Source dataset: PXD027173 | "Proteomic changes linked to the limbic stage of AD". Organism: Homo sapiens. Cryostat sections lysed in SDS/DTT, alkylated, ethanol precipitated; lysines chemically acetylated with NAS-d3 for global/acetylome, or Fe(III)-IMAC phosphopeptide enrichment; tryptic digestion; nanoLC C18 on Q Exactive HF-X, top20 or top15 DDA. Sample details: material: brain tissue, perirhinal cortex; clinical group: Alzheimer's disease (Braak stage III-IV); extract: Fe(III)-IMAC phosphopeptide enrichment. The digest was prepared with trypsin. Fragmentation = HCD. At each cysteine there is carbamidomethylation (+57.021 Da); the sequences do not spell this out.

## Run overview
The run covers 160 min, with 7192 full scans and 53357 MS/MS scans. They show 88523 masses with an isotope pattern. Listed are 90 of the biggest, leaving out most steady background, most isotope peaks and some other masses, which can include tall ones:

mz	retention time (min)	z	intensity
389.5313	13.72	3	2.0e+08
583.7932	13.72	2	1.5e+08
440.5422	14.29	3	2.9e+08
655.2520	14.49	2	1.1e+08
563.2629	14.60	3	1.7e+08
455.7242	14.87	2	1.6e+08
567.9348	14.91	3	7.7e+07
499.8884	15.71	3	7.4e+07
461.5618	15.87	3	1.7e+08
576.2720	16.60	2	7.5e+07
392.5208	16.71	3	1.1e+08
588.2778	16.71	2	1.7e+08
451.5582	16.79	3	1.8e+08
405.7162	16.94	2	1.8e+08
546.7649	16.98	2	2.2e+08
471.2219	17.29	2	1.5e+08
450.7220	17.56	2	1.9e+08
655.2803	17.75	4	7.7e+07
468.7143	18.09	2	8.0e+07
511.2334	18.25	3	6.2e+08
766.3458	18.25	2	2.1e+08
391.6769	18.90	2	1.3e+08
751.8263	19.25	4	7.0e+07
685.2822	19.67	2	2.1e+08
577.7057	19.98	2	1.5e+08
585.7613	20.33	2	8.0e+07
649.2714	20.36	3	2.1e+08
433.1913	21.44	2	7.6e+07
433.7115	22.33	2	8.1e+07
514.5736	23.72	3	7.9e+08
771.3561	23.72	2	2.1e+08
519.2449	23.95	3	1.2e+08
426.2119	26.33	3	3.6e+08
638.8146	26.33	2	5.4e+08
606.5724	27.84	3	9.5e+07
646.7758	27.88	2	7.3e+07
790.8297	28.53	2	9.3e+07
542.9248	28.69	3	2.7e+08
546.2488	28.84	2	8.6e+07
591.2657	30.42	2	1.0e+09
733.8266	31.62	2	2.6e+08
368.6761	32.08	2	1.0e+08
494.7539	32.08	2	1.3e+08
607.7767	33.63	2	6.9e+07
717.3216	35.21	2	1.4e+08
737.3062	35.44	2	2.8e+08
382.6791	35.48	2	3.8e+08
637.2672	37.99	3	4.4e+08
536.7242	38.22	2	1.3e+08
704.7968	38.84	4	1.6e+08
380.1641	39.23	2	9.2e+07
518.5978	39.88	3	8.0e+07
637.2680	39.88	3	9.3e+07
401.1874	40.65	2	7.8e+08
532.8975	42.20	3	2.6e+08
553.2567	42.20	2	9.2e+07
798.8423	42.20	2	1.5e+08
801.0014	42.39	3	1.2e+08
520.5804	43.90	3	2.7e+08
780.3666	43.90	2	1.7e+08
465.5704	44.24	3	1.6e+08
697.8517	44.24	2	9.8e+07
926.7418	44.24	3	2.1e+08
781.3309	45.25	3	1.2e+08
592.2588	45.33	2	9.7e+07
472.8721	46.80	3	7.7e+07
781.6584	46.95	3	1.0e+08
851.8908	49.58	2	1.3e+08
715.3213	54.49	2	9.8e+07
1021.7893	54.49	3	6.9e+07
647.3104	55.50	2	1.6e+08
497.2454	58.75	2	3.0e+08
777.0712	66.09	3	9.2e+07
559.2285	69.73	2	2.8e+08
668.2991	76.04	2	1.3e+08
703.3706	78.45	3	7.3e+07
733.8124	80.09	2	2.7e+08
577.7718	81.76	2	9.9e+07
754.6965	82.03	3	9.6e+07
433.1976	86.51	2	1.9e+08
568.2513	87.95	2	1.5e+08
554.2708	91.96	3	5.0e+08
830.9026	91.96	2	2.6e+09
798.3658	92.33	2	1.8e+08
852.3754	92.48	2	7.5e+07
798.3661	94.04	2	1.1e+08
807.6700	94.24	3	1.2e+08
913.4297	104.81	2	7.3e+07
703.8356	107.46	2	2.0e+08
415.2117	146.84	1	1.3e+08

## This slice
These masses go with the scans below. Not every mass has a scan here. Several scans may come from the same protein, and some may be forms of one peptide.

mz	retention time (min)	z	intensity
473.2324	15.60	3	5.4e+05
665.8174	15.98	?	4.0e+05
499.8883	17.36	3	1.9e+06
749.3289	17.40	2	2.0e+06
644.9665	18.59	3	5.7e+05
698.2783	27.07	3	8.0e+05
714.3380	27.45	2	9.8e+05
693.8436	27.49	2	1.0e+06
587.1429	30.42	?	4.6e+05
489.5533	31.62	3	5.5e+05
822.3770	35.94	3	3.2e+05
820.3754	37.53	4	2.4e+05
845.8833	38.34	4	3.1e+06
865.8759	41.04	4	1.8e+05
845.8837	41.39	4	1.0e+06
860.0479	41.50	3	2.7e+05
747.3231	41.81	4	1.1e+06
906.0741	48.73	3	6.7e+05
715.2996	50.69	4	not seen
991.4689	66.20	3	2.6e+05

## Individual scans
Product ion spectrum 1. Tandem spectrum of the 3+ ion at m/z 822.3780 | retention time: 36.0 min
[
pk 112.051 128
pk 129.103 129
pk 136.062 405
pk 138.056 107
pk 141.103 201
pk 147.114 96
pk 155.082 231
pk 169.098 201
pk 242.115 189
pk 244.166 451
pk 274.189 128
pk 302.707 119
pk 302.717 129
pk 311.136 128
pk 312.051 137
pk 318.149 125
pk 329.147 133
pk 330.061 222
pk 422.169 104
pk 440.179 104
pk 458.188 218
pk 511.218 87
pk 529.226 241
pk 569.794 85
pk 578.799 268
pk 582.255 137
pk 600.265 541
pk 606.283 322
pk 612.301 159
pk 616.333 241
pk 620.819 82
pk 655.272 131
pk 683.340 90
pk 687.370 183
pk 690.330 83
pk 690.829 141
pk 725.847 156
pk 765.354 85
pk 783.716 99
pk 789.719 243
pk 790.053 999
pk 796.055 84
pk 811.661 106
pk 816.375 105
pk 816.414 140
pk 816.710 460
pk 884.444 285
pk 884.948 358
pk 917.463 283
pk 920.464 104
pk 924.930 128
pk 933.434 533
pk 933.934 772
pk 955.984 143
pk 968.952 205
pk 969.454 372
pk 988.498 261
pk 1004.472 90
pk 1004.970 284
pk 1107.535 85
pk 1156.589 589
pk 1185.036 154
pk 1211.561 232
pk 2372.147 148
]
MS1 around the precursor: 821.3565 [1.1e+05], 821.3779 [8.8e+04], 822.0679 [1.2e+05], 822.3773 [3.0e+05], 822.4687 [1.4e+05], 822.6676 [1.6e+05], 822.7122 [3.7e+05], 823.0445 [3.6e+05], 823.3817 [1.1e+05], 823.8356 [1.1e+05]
Annotated peaks: 147.11 is y1 +K, 244.17 is y2 +P, 616.33 is y6, 687.37 is y7 +A, 816.41 is y8 +E, 917.46 is y9 +T, 988.50 is y10 +A, 1156.59 is y12 +PA, 578.80 is y12(2+), 933.43 is y18(2+), 968.95 is y19(2+) +A, 1004.47 is y20(2+) +A, 155.08 is b2 +PG, 242.12 is b3 +S, 329.15 is b4 +S, 458.19 is b5 +E, 529.23 is b6 +A, 600.27 is b7 +A, 655.27 is b13(2+), 129.10 is y1-18, 569.79 is y12-18(2+), 884.44 is y18-98(2+), 311.14 is b4-18, 440.18 is b5-18, 511.22 is b6-18, 582.26 is b7-18, 1211.56 is b13-98, 606.28 is b13-98(2+), 690.33 is b15-98(2+), 725.85 is b16-98(2+), 924.93 is b20-98(2+), 789.72 is prec-98(3+), 816.38 is prec-18(3+), 816.71 is prec-17(3+), 141.10 is internal AP-28, 169.10 is internal AP, 884.95 is y18-98(2+)+i, 933.93 is y18(2+)+i, 969.45 is y19(2+)+i
Potential peptides:
1) PGSSEAAPSS(ph)KETPAATEAPSSTPK	uncertain
2) PGSSEAAPSSKET(ph)PAATEAPSSTPK	outside chance
3) PGSSEAAPS(ph)SKETPAATEAPSSTPK	outside chance
The fragments leave the site open.
From: Brain acid soluble protein 1 (BASP1, P80723)

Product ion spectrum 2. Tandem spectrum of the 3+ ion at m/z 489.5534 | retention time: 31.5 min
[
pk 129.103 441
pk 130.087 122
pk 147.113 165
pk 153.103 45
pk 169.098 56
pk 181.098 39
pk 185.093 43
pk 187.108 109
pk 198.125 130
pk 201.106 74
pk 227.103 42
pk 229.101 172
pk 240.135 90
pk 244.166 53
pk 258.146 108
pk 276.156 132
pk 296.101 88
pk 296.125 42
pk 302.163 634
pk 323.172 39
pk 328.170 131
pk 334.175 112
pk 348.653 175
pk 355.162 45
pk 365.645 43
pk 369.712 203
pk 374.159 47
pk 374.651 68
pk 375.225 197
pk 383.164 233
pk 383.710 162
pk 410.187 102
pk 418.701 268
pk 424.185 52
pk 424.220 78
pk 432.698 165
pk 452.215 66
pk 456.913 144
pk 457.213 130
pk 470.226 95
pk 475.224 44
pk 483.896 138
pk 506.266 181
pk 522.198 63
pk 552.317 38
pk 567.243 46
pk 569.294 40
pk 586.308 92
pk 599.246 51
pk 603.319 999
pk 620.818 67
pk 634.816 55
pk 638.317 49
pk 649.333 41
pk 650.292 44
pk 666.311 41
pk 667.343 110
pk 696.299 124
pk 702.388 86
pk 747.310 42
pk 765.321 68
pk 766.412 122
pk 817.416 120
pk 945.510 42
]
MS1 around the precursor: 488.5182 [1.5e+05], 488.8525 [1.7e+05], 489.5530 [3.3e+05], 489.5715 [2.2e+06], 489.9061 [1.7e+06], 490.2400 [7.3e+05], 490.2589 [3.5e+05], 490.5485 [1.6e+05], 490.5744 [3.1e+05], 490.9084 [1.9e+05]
Annotated peaks: 147.11 is y1 +K, 244.17 is y2 +P, 599.25 is y5 +SST(ph), 696.30 is y6 +P, 348.65 is y6(2+), 470.23 is b5, 129.10 is y1-18, 130.09 is y1-17, 452.22 is b5-18
Potential peptides:
1) ETPAATEAPSST(ph)PK	uncertain
2) ETPAATEAPS(ph)STPK	outside chance
3) ETPAATEAPSS(ph)TPK	outside chance
4) EYGCAPWPMVEK	outside chance
From: Brain acid soluble protein 1 (BASP1, P80723)

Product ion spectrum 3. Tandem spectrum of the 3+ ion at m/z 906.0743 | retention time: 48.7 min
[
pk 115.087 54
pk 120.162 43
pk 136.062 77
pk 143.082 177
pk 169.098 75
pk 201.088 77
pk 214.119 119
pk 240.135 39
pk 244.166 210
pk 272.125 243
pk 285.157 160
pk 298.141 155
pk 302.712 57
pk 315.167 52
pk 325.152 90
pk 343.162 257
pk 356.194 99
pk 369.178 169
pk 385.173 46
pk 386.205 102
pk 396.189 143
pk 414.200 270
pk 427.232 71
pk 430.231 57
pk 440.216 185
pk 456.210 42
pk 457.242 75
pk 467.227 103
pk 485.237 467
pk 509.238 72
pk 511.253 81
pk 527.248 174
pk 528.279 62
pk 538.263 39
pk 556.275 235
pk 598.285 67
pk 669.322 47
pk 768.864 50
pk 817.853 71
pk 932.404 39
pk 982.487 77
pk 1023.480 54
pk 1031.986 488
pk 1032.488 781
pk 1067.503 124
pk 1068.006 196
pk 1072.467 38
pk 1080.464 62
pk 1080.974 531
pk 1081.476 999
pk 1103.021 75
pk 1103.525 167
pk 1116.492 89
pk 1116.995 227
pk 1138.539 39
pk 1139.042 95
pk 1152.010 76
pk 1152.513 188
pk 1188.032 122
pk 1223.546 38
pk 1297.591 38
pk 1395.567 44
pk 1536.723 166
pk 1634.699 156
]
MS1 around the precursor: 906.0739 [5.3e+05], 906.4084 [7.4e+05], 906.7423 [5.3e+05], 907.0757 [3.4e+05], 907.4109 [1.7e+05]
Annotated peaks: 244.17 is y2 +PK, 430.23 is y4 +GE, 1080.46 is y9, 1395.57 is y12 +GEE, 1634.70 is y15 +PAA, 817.85 is y15(2+), 932.40 is y18(2+) +SAA, 1080.97 is y21(2+) +PAE, 1116.49 is y22(2+) +A, 1152.01 is y23(2+) +A, 143.08 is b2 +AA, 272.13 is b3 +E, 343.16 is b4 +A, 414.20 is b5 +A, 485.24 is b6 +A, 556.28 is b7 +A, 982.49 is y9-98, 1297.59 is y12-98, 1536.72 is y15-98, 768.86 is y15-98(2+), 1031.99 is y21-98(2+), 1072.47 is y21-17(2+), 1067.50 is y22-98(2+), 1103.02 is y23-98(2+), 1138.54 is y24-98(2+), 325.15 is b4-18, 396.19 is b5-18, 467.23 is b6-18, 538.26 is b7-18, 1188.03 is b26-98(2+), 115.09 is a2, 315.17 is a4, 386.21 is a5, 457.24 is a6, 528.28 is a7, 169.10 is internal AP, 201.09 is internal AE, 214.12 is internal AAA, 240.14 is internal AAP, 285.16 is internal AAAA, 298.14 is internal PAE, 369.18 is internal APAE, 385.17 is internal PAES, 456.21 is internal PAESA, 527.25 is internal PAESAA, 1032.49 is y21-98(2+)+i, 1068.01 is y22-98(2+)+i, 1081.48 is y21(2+)+i, 1103.53 is y23-98(2+)+i, 1117.00 is y22(2+)+i, 1139.04 is y24-98(2+)+i, 1152.51 is y23(2+)+i
Potential peptides:
1) AAEAAAAPAESAAPAAGEEPS(ph)KEEGEPK	probable
From: Brain acid soluble protein 1 (BASP1, P80723)

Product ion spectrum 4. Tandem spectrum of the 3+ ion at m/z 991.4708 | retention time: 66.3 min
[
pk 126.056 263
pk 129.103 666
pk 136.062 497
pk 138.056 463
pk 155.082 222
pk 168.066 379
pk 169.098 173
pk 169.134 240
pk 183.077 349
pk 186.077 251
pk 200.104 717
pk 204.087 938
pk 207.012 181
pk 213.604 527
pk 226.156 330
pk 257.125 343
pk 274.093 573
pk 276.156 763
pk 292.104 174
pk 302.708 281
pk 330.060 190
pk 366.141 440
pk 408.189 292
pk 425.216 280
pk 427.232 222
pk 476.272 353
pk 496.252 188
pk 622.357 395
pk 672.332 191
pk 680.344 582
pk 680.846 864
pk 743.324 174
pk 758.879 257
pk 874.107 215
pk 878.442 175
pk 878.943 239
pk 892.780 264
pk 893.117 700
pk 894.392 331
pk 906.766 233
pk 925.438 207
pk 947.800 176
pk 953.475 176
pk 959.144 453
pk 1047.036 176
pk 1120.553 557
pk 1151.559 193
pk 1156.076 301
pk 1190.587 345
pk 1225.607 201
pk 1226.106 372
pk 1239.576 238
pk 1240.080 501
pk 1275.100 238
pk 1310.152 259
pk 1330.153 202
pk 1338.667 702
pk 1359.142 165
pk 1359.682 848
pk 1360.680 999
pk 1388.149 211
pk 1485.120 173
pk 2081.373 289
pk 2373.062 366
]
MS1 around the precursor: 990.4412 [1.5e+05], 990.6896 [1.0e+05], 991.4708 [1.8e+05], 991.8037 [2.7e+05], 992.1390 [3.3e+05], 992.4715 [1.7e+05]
Annotated peaks: 276.16 is y2 +KE, 476.27 is y4 +TV, 1120.55 is y10, 1359.68 is y13 +PAA, 680.34 is y13(2+), 878.44 is y17(2+), 200.10 is b2 +AQ, 257.13 is b3 +G, 425.22 is b5 +PA, 496.25 is b6 +A, 1047.04 is y20-17(2+), 1225.61 is y24-98(2+), 183.08 is b2-17, 408.19 is b5-17, 894.39 is b10-98, 622.36 is internal PKPVEA, 680.85 is y13(2+)+i, 878.94 is y17(2+)+i, 1226.11 is y24-98(2+)+i, 1360.68 is y13+i
Potential peptides:
1) AQGPAAS(ph)AEEPKPVEAPAANSDQTVTVKE	probable
From: Brain acid soluble protein 1 (BASP1, P80723)

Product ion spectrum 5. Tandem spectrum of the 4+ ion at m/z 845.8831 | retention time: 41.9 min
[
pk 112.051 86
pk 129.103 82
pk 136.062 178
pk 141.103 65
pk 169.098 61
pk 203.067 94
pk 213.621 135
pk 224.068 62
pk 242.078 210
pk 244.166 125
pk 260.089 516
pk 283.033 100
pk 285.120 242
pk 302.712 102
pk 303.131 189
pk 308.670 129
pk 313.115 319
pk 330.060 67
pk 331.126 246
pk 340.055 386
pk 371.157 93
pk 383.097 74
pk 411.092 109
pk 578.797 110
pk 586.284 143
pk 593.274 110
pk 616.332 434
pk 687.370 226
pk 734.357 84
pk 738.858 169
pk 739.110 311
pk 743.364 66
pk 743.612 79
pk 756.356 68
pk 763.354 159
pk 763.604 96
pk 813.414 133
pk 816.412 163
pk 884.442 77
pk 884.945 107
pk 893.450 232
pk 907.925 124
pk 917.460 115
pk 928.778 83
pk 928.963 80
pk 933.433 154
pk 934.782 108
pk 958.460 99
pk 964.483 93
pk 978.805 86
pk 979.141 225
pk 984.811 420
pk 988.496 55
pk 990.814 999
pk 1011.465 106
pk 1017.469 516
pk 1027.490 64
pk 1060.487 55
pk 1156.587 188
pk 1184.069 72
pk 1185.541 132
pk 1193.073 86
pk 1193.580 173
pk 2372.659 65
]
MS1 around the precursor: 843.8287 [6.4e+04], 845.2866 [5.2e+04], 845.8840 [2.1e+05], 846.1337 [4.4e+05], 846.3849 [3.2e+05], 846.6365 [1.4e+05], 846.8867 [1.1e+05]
Annotated peaks: 244.17 is y2 +PK, 616.33 is y6, 308.67 is y6(2+), 687.37 is y7 +A, 816.41 is y8 +E, 917.46 is y9 +T, 988.50 is y10 +A, 1156.59 is y12 +PA, 578.80 is y12(2+), 893.45 is y18(2+), 928.96 is y19(2+) +A, 964.48 is y20(2+) +A, 1193.07 is y25(2+), 1017.47 is y31(3+), 203.07 is b2 +SD, 260.09 is b3 +G, 331.13 is b4 +A, 129.10 is y1-18, 884.44 is y18-18(2+), 1184.07 is y25-18(2+), 242.08 is b3-18, 313.12 is b4-18, 303.13 is a4, 141.10 is internal AP-28, 169.10 is internal AP, 283.03 is internal S(ph)D, 884.95 is y18-18(2+)+i, 1193.58 is y25(2+)+i
Potential peptides:
1) SDGAPAS(ph)DSKPGSSEAAPSSKETPAATEAPSSTPK	outside chance
2) SDGAPASDSKPGS(ph)SEAAPSSKETPAATEAPSSTPK	outside chance
3) SDGAPASDS(ph)KPGSSEAAPSSKETPAATEAPSSTPK	outside chance
4) SDGAPASDSKPGSS(ph)EAAPSSKETPAATEAPSSTPK	outside chance
The fragments leave the site open.
From: Brain acid soluble protein 1 (BASP1, P80723), if the peptide is right

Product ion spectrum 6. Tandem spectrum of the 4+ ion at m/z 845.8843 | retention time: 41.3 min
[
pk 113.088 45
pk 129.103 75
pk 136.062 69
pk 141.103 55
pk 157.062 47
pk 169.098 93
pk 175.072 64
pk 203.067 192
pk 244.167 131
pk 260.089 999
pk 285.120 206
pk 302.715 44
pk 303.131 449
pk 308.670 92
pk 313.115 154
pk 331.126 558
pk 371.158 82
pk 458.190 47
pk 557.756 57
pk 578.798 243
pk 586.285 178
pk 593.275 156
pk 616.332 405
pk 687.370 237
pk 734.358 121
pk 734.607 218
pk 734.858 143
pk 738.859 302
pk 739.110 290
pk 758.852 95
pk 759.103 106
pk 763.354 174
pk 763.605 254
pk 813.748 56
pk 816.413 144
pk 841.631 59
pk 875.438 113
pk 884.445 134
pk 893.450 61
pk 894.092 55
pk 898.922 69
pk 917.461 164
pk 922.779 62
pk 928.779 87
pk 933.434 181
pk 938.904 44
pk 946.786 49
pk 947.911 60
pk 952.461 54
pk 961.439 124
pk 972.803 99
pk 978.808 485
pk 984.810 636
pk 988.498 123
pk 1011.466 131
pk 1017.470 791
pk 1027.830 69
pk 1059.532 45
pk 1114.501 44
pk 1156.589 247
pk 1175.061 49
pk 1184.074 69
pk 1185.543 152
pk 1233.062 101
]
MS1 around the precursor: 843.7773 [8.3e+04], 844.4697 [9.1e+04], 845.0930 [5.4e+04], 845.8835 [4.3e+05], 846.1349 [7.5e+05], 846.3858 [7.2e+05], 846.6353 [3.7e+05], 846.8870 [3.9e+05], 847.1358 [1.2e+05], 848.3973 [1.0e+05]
Annotated peaks: 244.17 is y2 +PK, 616.33 is y6, 308.67 is y6(2+), 687.37 is y7 +A, 816.41 is y8 +E, 917.46 is y9 +T, 988.50 is y10 +A, 1059.53 is y11 +A, 1156.59 is y12 +P, 578.80 is y12(2+), 933.43 is y18(2+), 1233.06 is y25(2+), 894.09 is y27(3+) +SK, 961.44 is y29(3+) +SD, 1017.47 is y31(3+) +PA, 203.07 is b2 +SD, 260.09 is b3 +G, 331.13 is b4 +A, 129.10 is y1-18, 884.45 is y18-98(2+), 1184.07 is y25-98(2+), 313.12 is b4-18, 175.07 is a2, 303.13 is a4, 841.63 is prec-17(4+), 141.10 is internal AP-28, 169.10 is internal AP, 371.16 is internal PASD, 458.19 is internal PASDS, 586.29 is internal PASDSK
Potential peptides:
1) SDGAPASDSKPGSSEAAPSSKET(ph)PAATEAPSSTPK	outside chance
2) SDGAPASDSKPGSSEAAPSS(ph)KETPAATEAPSSTPK	outside chance
3) SDGAPASDSKPGSSEAAPS(ph)SKETPAATEAPSSTPK	outside chance
The fragments leave the site open.
From: Brain acid soluble protein 1 (BASP1, P80723)

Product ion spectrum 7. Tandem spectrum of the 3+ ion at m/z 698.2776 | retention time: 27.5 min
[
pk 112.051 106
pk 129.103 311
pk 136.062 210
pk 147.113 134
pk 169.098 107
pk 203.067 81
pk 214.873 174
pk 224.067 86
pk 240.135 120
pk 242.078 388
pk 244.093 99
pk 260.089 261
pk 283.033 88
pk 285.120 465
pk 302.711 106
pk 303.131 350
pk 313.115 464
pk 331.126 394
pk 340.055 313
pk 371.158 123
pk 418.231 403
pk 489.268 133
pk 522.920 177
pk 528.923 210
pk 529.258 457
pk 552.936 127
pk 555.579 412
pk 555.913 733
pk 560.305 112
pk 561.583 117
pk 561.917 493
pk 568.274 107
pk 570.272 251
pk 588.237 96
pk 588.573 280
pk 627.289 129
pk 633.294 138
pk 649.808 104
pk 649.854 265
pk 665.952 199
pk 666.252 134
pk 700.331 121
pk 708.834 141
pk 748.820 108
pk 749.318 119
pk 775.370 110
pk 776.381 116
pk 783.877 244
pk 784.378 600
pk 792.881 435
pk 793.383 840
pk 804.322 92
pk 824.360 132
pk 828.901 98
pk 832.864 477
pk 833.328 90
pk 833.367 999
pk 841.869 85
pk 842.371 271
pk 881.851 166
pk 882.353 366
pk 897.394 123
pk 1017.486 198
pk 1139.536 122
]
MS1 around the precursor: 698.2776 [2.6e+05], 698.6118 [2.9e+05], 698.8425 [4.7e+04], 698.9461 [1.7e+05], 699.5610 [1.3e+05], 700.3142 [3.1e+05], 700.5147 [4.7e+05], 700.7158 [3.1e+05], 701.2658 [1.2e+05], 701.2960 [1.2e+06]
Annotated peaks: 147.11 is y1 +K, 418.23 is y4 +PSS, 489.27 is y5 +A, 560.31 is y6 +A, 776.38 is y8 +SE, 1017.49 is y11 +PGS, 833.33 is y16(2+), 881.85 is y17(2+) +P, 203.07 is b2 +SD, 260.09 is b3 +G, 331.13 is b4 +A, 129.10 is y1-18, 748.82 is y15-98(2+), 832.86 is y17-98(2+), 242.08 is b3-18, 313.12 is b4-18, 303.13 is a4, 240.14 is internal APA, 244.09 is internal DGA, 749.32 is y15-98(2+)+i
Potential peptides:
1) SDGAPAS(ph)DS(ph)KPGSSEAAPSSK	favoured
From: Brain acid soluble protein 1 (BASP1, P80723), if the peptide is right

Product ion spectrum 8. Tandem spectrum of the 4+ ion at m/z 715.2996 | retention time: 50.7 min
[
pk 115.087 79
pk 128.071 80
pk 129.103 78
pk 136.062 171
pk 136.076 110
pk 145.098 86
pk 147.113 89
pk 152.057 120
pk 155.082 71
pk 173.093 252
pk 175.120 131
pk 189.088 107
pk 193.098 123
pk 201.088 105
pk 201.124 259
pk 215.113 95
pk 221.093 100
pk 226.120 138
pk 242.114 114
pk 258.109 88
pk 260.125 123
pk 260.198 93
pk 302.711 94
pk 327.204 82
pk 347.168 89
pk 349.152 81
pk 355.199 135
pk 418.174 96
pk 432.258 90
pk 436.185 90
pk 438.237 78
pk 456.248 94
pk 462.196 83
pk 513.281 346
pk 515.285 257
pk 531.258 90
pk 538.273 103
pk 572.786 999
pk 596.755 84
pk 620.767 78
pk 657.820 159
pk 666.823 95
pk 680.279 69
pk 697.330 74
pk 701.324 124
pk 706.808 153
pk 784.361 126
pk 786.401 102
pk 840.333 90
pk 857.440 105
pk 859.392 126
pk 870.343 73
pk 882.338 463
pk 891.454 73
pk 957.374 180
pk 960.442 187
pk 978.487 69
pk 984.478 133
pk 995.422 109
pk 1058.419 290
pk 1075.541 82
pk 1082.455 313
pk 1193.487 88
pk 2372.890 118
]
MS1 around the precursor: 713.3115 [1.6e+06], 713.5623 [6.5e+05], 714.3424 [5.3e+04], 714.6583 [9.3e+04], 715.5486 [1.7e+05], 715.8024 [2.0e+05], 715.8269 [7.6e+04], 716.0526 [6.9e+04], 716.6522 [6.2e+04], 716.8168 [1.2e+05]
Annotated peaks: 147.11 is y1 +K, 515.29 is y5, 786.40 is y8 +AAE, 857.44 is y9 +A, 201.09 is b2 +AE, 258.11 is b3 +G, 129.10 is y1-18, 201.12 is y2-17, 870.34 is b9-98, 173.09 is a2
Potential peptides:
1) AEGAAT(ph)EEEGT(ph)PKESEPQAAAEPAEAK	uncertain
2) AEGAATEEEGT(ph)PKES(ph)EPQAAAEPAEAK	outside chance
3) AEGAAT(ph)EEEGTPKES(ph)EPQAAAEPAEAK	outside chance
The fragments leave the site open.
From: Brain acid soluble protein 1 (BASP1, P80723)

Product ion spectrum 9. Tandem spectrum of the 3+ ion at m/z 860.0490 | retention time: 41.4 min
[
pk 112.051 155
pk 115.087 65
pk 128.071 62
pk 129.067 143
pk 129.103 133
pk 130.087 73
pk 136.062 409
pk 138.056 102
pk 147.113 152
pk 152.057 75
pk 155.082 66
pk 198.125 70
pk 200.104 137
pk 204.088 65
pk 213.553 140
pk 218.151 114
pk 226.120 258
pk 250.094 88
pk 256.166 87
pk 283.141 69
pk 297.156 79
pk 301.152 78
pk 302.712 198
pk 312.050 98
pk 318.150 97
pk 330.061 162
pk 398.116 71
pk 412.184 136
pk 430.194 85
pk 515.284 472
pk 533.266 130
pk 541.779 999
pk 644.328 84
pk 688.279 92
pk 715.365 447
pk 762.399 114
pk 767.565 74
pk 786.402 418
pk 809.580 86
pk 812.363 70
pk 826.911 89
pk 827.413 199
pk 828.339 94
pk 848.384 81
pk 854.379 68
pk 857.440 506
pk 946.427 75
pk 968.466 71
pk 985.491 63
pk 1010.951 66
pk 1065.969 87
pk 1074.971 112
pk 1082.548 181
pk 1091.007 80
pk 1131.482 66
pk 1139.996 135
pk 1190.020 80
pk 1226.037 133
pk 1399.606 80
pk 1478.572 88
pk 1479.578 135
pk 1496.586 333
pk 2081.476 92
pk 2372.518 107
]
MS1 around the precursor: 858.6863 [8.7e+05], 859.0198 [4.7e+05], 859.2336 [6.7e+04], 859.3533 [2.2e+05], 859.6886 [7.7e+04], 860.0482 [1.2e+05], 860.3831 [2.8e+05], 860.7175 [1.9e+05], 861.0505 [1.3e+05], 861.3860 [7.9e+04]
Annotated peaks: 147.11 is y1 +K, 218.15 is y2 +A, 515.28 is y5 +PAE, 644.33 is y6 +E, 715.37 is y7 +A, 786.40 is y8 +A, 857.44 is y9 +A, 985.49 is y10 +Q, 1082.55 is y11 +P, 541.78 is y11(2+), 826.91 is y16(2+), 1074.97 is y20(2+), 1190.02 is y22(2+) +TE, 129.07 is b2 +GA, 200.10 is b3 +A, 301.15 is b4 +T, 430.19 is b5 +E, 688.28 is b7 +EE, 1496.59 is b14, 129.10 is y1-18, 130.09 is y1-17, 968.47 is y10-17, 533.27 is y11-17(2+), 1065.97 is y20-18(2+), 283.14 is b4-18, 412.18 is b5-18, 828.34 is b9-98, 1478.57 is b14-18, 812.36 is b16-98(2+), 854.38 is prec-17(3+), 198.13 is internal PQ-28, 226.12 is internal PQ, 297.16 is internal PQA, 1479.58 is b14-18+i
Potential peptides:
1) GAATEEEGT(ph)PKESEPQAAAEPAEAK	secure
From: Brain acid soluble protein 1 (BASP1, P80723)

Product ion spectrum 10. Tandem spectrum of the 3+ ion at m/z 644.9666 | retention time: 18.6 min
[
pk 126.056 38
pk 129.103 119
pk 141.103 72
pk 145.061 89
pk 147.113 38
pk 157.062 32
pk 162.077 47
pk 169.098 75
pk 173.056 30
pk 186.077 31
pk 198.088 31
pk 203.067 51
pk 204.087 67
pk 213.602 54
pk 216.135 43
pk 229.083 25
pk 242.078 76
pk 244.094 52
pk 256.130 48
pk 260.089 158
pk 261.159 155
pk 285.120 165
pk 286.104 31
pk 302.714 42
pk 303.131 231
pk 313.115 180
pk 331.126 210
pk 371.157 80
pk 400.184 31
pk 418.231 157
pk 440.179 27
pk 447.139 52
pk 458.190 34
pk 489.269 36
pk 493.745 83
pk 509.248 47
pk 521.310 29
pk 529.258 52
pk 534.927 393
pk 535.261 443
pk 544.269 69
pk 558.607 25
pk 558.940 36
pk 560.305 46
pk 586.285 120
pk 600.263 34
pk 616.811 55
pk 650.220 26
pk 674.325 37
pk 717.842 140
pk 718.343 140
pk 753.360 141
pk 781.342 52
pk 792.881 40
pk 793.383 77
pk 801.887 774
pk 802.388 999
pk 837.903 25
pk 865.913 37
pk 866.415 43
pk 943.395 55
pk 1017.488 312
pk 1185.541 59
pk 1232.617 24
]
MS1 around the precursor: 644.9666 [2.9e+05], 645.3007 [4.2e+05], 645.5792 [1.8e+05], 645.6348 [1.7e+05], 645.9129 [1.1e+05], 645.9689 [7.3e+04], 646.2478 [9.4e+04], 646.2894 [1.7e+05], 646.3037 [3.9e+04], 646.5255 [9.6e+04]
Annotated peaks: 147.11 is y1 +K, 418.23 is y4 +PSS, 489.27 is y5 +A, 560.31 is y6 +A, 1017.49 is y11, 509.25 is y11(2+), 1232.62 is y13 +SK, 616.81 is y13(2+), 674.33 is y14(2+) +D, 717.84 is y15(2+) +S, 753.36 is y16(2+) +A, 801.89 is y17(2+) +P, 558.61 is y18(3+) +A, 865.91 is y19(2+) +G, 203.07 is b2 +SD, 260.09 is b3 +G, 331.13 is b4 +A, 129.10 is y1-18, 216.14 is y2-18, 792.88 is y17-18(2+), 242.08 is b3-18, 313.12 is b4-18, 303.13 is a4, 244.09 is internal DGA, 256.13 is internal PAS, 371.16 is internal PASD, 458.19 is internal PASDS, 586.29 is internal PASDSK, 558.94 is y18(3+)+i, 718.34 is y15(2+)+i, 802.39 is y17(2+)+i, 866.42 is y19(2+)+i
Potential peptides:
1) SDGAPASDSKPGSSEAAPSSK	secure
From: Brain acid soluble protein 1 (BASP1, P80723)

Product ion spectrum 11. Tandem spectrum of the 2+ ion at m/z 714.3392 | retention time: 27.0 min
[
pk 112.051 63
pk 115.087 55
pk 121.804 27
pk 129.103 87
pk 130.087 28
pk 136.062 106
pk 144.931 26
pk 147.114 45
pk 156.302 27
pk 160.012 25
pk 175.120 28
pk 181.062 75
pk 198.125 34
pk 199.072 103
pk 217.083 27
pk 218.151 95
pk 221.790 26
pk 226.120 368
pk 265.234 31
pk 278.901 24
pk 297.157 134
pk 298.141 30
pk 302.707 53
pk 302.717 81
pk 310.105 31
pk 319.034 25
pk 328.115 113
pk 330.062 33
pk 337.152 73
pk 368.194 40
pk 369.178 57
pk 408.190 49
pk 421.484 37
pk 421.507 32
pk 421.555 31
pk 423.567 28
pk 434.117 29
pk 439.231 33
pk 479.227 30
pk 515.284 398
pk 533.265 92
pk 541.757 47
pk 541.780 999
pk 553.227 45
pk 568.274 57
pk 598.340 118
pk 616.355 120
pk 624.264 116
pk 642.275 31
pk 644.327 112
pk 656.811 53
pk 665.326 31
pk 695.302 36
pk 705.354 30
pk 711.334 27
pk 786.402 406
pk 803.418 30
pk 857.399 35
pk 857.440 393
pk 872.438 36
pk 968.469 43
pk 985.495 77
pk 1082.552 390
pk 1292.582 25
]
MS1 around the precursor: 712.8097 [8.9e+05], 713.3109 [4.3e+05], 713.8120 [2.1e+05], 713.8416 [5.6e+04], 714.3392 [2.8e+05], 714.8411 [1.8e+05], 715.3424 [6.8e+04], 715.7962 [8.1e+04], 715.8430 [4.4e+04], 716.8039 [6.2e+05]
Relative to scan 9, this peptide measures about 1150.46 Da lighter. Recurring here: that scan's y2, y5, y6, y8, y9, y10, y11 and y11(2+).
Annotated peaks: 147.11 is y1 +K, 218.15 is y2 +A, 515.28 is y5 +PAE, 644.33 is y6 +E, 786.40 is y8 +AA, 857.44 is y9 +A, 985.50 is y10 +Q, 1082.55 is y11 +P, 541.78 is y11(2+), 217.08 is b2 +ES, 642.28 is b6, 129.10 is y1-18, 130.09 is y1-17, 968.47 is y10-17, 533.27 is y11-17(2+), 199.07 is b2-18, 328.12 is b3-18, 553.23 is b5-18, 624.26 is b6-18, 695.30 is b7-18, 198.13 is internal PQ-28, 226.12 is internal PQ, 297.16 is internal PQA, 298.14 is internal AEP, 368.19 is internal PQAA, 369.18 is internal AAEP, 439.23 is internal PQAAA, 568.27 is internal PQAAAE
Potential peptides:
1) ESEPQAAAEPAEAK	secure
From: Brain acid soluble protein 1 (BASP1, P80723)

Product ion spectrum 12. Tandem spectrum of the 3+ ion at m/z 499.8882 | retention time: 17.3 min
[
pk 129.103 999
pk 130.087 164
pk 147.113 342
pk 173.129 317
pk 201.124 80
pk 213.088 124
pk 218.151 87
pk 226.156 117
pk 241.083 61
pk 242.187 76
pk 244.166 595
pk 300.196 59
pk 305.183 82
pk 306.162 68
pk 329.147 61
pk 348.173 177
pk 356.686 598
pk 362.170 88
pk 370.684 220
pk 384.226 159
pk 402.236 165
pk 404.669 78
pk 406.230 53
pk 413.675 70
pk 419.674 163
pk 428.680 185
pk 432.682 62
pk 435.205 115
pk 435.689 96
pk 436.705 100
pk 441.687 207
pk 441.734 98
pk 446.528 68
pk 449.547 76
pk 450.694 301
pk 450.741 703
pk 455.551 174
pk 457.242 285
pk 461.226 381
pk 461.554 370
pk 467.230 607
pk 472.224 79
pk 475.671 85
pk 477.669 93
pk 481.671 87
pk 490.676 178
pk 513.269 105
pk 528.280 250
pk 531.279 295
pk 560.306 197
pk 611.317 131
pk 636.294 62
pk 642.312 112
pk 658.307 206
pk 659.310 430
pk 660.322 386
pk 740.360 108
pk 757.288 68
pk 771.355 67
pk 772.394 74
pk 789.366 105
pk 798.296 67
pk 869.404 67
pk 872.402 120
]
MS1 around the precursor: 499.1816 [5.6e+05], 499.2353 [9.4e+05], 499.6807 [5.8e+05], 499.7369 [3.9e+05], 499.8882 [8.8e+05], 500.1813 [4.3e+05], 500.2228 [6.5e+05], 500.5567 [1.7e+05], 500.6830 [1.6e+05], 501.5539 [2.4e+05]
Annotated peaks: 147.11 is y1 +K, 244.17 is y2 +P, 402.24 is y4 +GT, 531.28 is y5 +E, 660.32 is y6 +E, 789.37 is y7 +E, 457.24 is b5, 528.28 is b6 +A, 419.67 is b8(2+) +T(ph)E, 129.10 is y1-18, 130.09 is y1-17, 226.16 is y2-18, 384.23 is y4-18, 513.27 is y5-18, 642.31 is y6-18, 771.36 is y7-18, 872.40 is y8-98, 436.71 is y8-98(2+), 472.22 is y9-98(2+), 636.29 is y13-98(2+), 611.32 is b7-98, 306.16 is b7-98(2+), 740.36 is b8-98, 370.68 is b8-98(2+), 869.40 is b9-98, 435.21 is b9-98(2+), 467.23 is prec-98(3+), 329.15 is internal AEGA
Potential peptides:
1) KAEGAAT(ph)EEEGTPK	secure
From: Brain acid soluble protein 1 (BASP1, P80723)

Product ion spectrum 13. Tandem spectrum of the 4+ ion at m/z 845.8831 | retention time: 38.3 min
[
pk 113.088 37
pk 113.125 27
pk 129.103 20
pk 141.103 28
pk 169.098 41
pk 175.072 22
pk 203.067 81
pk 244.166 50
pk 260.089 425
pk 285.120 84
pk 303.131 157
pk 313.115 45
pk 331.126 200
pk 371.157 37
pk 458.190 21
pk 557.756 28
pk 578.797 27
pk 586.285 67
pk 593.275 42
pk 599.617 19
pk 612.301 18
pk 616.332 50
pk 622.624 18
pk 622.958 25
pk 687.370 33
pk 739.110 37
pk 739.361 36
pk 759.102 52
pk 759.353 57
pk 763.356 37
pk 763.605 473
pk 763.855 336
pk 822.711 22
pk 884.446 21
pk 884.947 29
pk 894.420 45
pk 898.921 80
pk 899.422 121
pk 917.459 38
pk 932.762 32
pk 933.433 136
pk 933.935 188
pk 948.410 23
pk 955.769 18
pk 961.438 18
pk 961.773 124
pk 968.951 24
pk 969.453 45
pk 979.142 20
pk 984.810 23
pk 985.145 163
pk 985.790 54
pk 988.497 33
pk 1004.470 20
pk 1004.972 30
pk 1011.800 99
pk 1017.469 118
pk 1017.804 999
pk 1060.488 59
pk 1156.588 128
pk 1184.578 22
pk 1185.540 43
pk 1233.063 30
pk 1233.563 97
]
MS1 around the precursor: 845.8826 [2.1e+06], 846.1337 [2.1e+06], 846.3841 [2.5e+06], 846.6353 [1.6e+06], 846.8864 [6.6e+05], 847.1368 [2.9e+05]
Annotated peaks: 244.17 is y2 +PK, 616.33 is y6, 687.37 is y7 +A, 917.46 is y9 +TE, 988.50 is y10 +A, 1156.59 is y12 +PA, 578.80 is y12(2+), 933.43 is y18(2+), 622.62 is y18(3+), 968.95 is y19(2+) +A, 1004.47 is y20(2+) +A, 1233.06 is y25(2+), 961.44 is y29(3+), 1017.47 is y31(3+) +PA, 203.07 is b2 +SD, 260.09 is b3 +G, 331.13 is b4 +A, 129.10 is y1-18, 884.45 is y18-98(2+), 313.12 is b4-18, 175.07 is a2, 303.13 is a4, 371.16 is internal PASD, 458.19 is internal PASDS, 586.29 is internal PASDSK, 622.96 is y18(3+)+i, 884.95 is y18-98(2+)+i, 933.94 is y18(2+)+i, 969.45 is y19(2+)+i, 1004.97 is y20(2+)+i
Potential peptides:
1) SDGAPASDSKPGSSEAAPSSKET(ph)PAATEAPSSTPK	uncertain
2) SDGAPASDSKPGSSEAAPSS(ph)KETPAATEAPSSTPK	outside chance
3) SDGAPASDSKPGSSEAAPS(ph)SKETPAATEAPSSTPK	outside chance
The fragments leave the site open.
From: Brain acid soluble protein 1 (BASP1, P80723)

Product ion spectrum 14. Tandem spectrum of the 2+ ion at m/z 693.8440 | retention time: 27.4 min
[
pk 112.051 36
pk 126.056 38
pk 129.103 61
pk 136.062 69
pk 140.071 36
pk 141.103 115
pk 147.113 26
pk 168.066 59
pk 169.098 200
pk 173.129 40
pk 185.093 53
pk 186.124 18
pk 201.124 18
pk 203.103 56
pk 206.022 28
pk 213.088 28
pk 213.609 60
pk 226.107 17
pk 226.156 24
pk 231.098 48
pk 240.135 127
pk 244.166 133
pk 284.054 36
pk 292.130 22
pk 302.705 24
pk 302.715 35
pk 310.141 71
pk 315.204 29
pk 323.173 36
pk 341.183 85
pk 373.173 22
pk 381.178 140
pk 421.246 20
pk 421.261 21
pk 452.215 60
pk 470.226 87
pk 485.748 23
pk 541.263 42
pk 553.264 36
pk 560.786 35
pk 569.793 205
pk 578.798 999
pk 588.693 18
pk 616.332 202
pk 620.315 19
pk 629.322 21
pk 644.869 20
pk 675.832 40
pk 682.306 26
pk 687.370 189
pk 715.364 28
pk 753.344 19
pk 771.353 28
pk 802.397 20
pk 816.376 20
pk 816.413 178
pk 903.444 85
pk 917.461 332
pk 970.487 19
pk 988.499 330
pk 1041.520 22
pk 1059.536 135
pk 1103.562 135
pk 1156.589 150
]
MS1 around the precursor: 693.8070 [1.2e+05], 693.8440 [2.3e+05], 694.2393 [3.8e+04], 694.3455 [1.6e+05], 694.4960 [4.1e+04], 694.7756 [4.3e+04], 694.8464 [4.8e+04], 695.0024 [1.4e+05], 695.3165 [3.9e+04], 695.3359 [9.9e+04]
Annotated peaks: 147.11 is y1 +K, 244.17 is y2 +P, 616.33 is y6, 687.37 is y7 +A, 816.41 is y8 +E, 917.46 is y9 +T, 988.50 is y10 +A, 1059.54 is y11 +A, 1156.59 is y12 +P, 578.80 is y12(2+), 629.32 is y13(2+) +T, 231.10 is b2 +ET, 470.23 is b5 +PAA, 771.35 is b8 +TEA, 129.10 is y1-18, 226.16 is y2-18, 970.49 is y10-18, 485.75 is y10-18(2+), 1041.52 is y11-18, 569.79 is y12-18(2+), 620.32 is y13-18(2+), 213.09 is b2-18, 310.14 is b3-18, 381.18 is b4-18, 452.22 is b5-18, 553.26 is b6-18, 682.31 is b7-18, 753.34 is b8-18, 203.10 is a2, 141.10 is internal PA-28, 169.10 is internal PA, 185.09 is internal PS, 240.14 is internal PAA, 341.18 is internal TPAA, 373.17 is internal AATE, 541.26 is internal PAATEA
Potential peptides:
1) ETPAATEAPSSTPK	secure
From: Brain acid soluble protein 1 (BASP1, P80723)

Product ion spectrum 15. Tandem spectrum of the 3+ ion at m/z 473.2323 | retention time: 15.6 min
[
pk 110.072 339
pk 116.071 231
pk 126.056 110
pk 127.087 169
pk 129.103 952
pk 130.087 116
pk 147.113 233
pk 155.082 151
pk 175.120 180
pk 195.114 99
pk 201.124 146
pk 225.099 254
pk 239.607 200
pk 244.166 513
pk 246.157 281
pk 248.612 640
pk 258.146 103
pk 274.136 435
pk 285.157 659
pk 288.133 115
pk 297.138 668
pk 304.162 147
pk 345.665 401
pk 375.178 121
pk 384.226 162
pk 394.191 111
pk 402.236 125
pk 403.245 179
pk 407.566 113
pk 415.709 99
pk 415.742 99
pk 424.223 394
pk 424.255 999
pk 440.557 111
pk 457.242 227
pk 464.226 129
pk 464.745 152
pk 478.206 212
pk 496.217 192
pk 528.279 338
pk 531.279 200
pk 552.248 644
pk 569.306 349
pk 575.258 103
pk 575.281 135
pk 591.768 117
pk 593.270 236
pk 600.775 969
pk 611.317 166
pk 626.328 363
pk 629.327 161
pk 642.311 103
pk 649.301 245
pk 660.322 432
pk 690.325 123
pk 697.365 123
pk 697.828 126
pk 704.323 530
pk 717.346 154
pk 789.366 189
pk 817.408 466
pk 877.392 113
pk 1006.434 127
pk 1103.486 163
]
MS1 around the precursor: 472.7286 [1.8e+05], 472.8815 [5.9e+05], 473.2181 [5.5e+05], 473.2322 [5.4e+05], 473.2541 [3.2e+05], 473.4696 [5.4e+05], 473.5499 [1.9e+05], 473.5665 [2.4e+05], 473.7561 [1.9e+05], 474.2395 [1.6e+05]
Compared with scan 12, this peptide measures about 79.97 Da lighter. Shared peaks include scan 12's b5, b6, y1, y2, y4, y5, y6 and y7.
Annotated peaks: 147.11 is y1 +K, 244.17 is y2 +P, 402.24 is y4 +GT, 531.28 is y5 +E, 660.32 is y6 +E, 789.37 is y7 +E, 457.24 is b5, 528.28 is b6 +A, 629.33 is b7 +T, 129.10 is y1-18, 130.09 is y1-17, 384.23 is y4-18, 642.31 is y6-18, 600.78 is y12-18(2+), 611.32 is b7-18
Potential peptides:
1) KAEGAATEEEGTPK	secure
From: Brain acid soluble protein 1 (BASP1, P80723)

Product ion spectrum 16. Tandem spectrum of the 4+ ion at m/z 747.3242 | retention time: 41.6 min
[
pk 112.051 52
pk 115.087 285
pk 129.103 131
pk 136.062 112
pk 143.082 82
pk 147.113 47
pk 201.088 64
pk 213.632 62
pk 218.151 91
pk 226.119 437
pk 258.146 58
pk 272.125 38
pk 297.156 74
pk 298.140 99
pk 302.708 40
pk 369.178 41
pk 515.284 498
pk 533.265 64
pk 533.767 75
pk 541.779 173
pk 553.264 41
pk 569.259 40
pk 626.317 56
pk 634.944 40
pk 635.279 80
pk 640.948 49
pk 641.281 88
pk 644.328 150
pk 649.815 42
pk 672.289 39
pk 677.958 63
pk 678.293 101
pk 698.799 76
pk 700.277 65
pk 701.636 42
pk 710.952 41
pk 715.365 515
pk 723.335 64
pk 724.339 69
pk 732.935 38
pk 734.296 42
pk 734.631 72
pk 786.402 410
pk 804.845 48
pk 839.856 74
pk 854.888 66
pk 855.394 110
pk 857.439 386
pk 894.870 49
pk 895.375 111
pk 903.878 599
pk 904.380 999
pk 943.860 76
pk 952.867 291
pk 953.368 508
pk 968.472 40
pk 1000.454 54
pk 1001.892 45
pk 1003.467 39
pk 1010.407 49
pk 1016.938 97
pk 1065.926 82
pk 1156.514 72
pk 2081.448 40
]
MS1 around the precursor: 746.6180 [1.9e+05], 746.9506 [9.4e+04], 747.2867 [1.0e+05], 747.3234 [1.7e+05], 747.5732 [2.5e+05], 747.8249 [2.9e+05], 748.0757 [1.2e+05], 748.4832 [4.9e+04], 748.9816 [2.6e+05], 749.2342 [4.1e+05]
Relative to scan 9, the neutral mass is about 408.14 Da heavier. Shared peaks include that scan's y1, y2, y5, y6, y7, y8, y9 and y11(2+).
Annotated peaks: 147.11 is y1 +K, 218.15 is y2 +A, 515.28 is y5 +PAE, 258.15 is y5(2+), 644.33 is y6 +E, 715.37 is y7 +A, 786.40 is y8 +A, 857.44 is y9 +A, 541.78 is y11(2+) +PQ, 804.85 is b15(2+), 952.87 is b17(2+) +S(ph)E, 734.30 is b20(3+) +PQA, 129.10 is y1-18, 626.32 is y6-18, 968.47 is y10-17, 533.27 is y11-17(2+), 369.18 is b4-17, 1156.51 is b12-98, 903.88 is b17-98(2+), 943.86 is b17-18(2+), 115.09 is internal AA-28, 143.08 is internal AA, 201.09 is internal AE, 226.12 is internal PQ, 272.13 is internal AAE, 297.16 is internal PQA, 298.14 is internal AEP, 533.77 is y11-17(2+)+i, 734.63 is b20(3+)+i, 904.38 is b17-98(2+)+i, 953.37 is b17(2+)+i
Potential peptides:
1) KAEGAAT(ph)EEEGTPKES(ph)EPQAAAEPAEAK	uncertain
2) KAEGAATEEEGT(ph)PKES(ph)EPQAAAEPAEAK	outside chance
The fragments leave the site open.
From: Brain acid soluble protein 1 (BASP1, P80723)

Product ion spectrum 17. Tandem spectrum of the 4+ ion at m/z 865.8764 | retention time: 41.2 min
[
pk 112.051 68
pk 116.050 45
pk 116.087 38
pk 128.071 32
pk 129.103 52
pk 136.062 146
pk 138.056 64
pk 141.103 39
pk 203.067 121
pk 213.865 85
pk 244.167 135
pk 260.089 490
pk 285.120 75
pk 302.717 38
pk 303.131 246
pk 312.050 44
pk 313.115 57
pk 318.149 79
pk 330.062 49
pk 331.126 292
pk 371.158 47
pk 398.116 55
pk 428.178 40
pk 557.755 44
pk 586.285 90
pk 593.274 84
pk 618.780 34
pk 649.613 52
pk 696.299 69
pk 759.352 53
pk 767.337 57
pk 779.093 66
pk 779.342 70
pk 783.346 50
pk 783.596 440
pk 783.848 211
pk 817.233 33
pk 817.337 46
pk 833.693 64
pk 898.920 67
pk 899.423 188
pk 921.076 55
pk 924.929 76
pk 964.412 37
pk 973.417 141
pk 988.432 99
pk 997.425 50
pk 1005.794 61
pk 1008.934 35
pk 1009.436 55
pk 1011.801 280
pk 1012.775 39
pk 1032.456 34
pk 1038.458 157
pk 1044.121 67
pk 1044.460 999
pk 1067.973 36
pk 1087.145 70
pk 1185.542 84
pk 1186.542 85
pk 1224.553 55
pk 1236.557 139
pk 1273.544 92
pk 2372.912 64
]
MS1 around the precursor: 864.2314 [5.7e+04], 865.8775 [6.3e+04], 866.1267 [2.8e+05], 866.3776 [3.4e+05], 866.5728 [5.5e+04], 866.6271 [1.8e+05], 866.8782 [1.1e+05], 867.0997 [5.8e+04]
Annotated peaks: 244.17 is y2 +PK, 696.30 is y6, 767.34 is y7 +A, 997.43 is y9 +TE, 1236.56 is y12 +PAA, 618.78 is y12(2+), 973.42 is y18(2+), 1008.93 is y19(2+) +A, 1044.46 is y20(2+) +A, 1044.12 is y31(3+), 203.07 is b2 +SD, 260.09 is b3 +G, 331.13 is b4 +A, 428.18 is b5 +P, 1012.78 is b32(3+), 129.10 is y1-18, 964.41 is y18-18(2+), 313.12 is b4-18, 303.13 is a4, 371.16 is internal PASD, 586.29 is internal PASDSK, 1009.44 is y19(2+)+i
Potential peptides:
1) SDGAPASDSKPGSSEAAPSSKET(ph)PAATEAPSST(ph)PK	outside chance
2) SDGAPASDSKPGSSEAAPSS(ph)KETPAATEAPSST(ph)PK	outside chance
3) SDGAPASDSKPGSSEAAPS(ph)SKETPAATEAPSST(ph)PK	outside chance
4) SDGAPASDSKPGSSEAAPSSKET(ph)PAATEAPSS(ph)TPK	outside chance
The fragments leave the site open.
From: Brain acid soluble protein 1 (BASP1, P80723), if the peptide is right

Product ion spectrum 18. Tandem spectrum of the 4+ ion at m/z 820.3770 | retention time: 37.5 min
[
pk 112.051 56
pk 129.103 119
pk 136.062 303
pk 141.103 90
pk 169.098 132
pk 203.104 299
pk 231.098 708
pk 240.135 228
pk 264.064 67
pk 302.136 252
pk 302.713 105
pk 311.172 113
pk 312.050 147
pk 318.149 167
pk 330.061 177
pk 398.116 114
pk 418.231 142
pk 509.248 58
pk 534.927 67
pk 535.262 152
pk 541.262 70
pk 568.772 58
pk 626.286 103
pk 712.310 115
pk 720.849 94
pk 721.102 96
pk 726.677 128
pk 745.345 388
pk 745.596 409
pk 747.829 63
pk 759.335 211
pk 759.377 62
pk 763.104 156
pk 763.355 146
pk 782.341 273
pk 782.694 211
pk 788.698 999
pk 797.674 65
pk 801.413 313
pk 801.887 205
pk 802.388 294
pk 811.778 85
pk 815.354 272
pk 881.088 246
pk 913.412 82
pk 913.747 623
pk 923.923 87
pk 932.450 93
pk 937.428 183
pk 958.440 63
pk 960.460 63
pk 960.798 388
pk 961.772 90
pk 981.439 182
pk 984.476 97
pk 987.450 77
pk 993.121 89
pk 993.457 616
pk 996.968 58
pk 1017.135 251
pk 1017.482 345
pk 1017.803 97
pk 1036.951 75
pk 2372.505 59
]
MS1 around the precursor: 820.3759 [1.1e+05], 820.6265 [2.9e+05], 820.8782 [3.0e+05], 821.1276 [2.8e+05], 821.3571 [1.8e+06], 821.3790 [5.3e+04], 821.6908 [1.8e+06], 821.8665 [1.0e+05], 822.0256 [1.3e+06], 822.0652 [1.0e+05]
Annotated peaks: 418.23 is y4, 1017.48 is y11, 509.25 is y11(2+), 801.89 is y17(2+), 534.93 is y17(3+), 913.41 is y28(3+), 993.12 is y31(3+) +PAA, 231.10 is b2 +TE, 302.14 is b3 +A, 541.26 is b6 +PAA, 129.10 is y1-18, 203.10 is a2, 802.39 is y17(2+)+i
Potential peptides:
1) TEAPAAPAAQETKS(ph)DGAPASDSKPGSSEAAPSSK	uncertain
2) TEAPAAPAAQET(ph)KSDGAPASDSKPGSSEAAPSSK	outside chance
The fragments leave the site open.
From: Brain acid soluble protein 1 (BASP1, P80723), if the peptide is right

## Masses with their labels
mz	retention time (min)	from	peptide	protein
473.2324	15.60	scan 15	KAEGAATEEEGTPK	BASP1
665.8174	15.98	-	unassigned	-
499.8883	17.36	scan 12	KAEGAAT(ph)EEEGTPK	BASP1
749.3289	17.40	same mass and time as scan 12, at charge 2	KAEGAAT(ph)EEEGTPK	BASP1
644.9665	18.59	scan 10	SDGAPASDSKPGSSEAAPSSK	BASP1
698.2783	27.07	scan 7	SDGAPAS(ph)DS(ph)KPGSSEAAPSSK (uncertain)	BASP1, if the peptide is right
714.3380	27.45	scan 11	ESEPQAAAEPAEAK	BASP1
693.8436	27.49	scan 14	ETPAATEAPSSTPK	BASP1
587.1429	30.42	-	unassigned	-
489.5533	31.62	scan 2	ETPAATEAPSST(ph)PK (modification uncertain)	BASP1
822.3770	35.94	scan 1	PGSSEAAPSS(ph)KETPAATEAPSSTPK (site uncertain)	BASP1
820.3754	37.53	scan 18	TEAPAAPAAQETKS(ph)DGAPASDSKPGSSEAAPSSK (only a guess)	BASP1, if the peptide is right
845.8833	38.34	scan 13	SDGAPASDSKPGSSEAAPSSKET(ph)PAATEAPSSTPK (site uncertain)	BASP1
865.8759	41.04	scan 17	SDGAPASDSKPGSSEAAPSSKET(ph)PAATEAPSST(ph)PK (only a guess)	BASP1, if the peptide is right
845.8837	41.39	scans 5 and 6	SDGAPASDSKPGSSEAAPSSKET(ph)PAATEAPSSTPK (site uncertain)	BASP1
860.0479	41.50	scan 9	GAATEEEGT(ph)PKESEPQAAAEPAEAK	BASP1
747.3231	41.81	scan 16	KAEGAAT(ph)EEEGTPKES(ph)EPQAAAEPAEAK (site uncertain)	BASP1
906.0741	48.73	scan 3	AAEAAAAPAESAAPAAGEEPS(ph)KEEGEPK	BASP1
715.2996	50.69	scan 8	AEGAAT(ph)EEEGT(ph)PKESEPQAAAEPAEAK (site uncertain)	BASP1
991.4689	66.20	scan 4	AQGPAAS(ph)AEEPKPVEAPAANSDQTVTVKE	BASP1

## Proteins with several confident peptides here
- Scans 1, 2, 3, 4, 6, 8, 9, 10, 11, 12, 13, 14, 15 and 16: 11 peptides of Brain acid soluble protein 1 (BASP1, P80723). These scans cover residues 25-52, 122-149 and 164-227 of its 227 residues. Scans 5, 7, 17 and 18 may belong here too.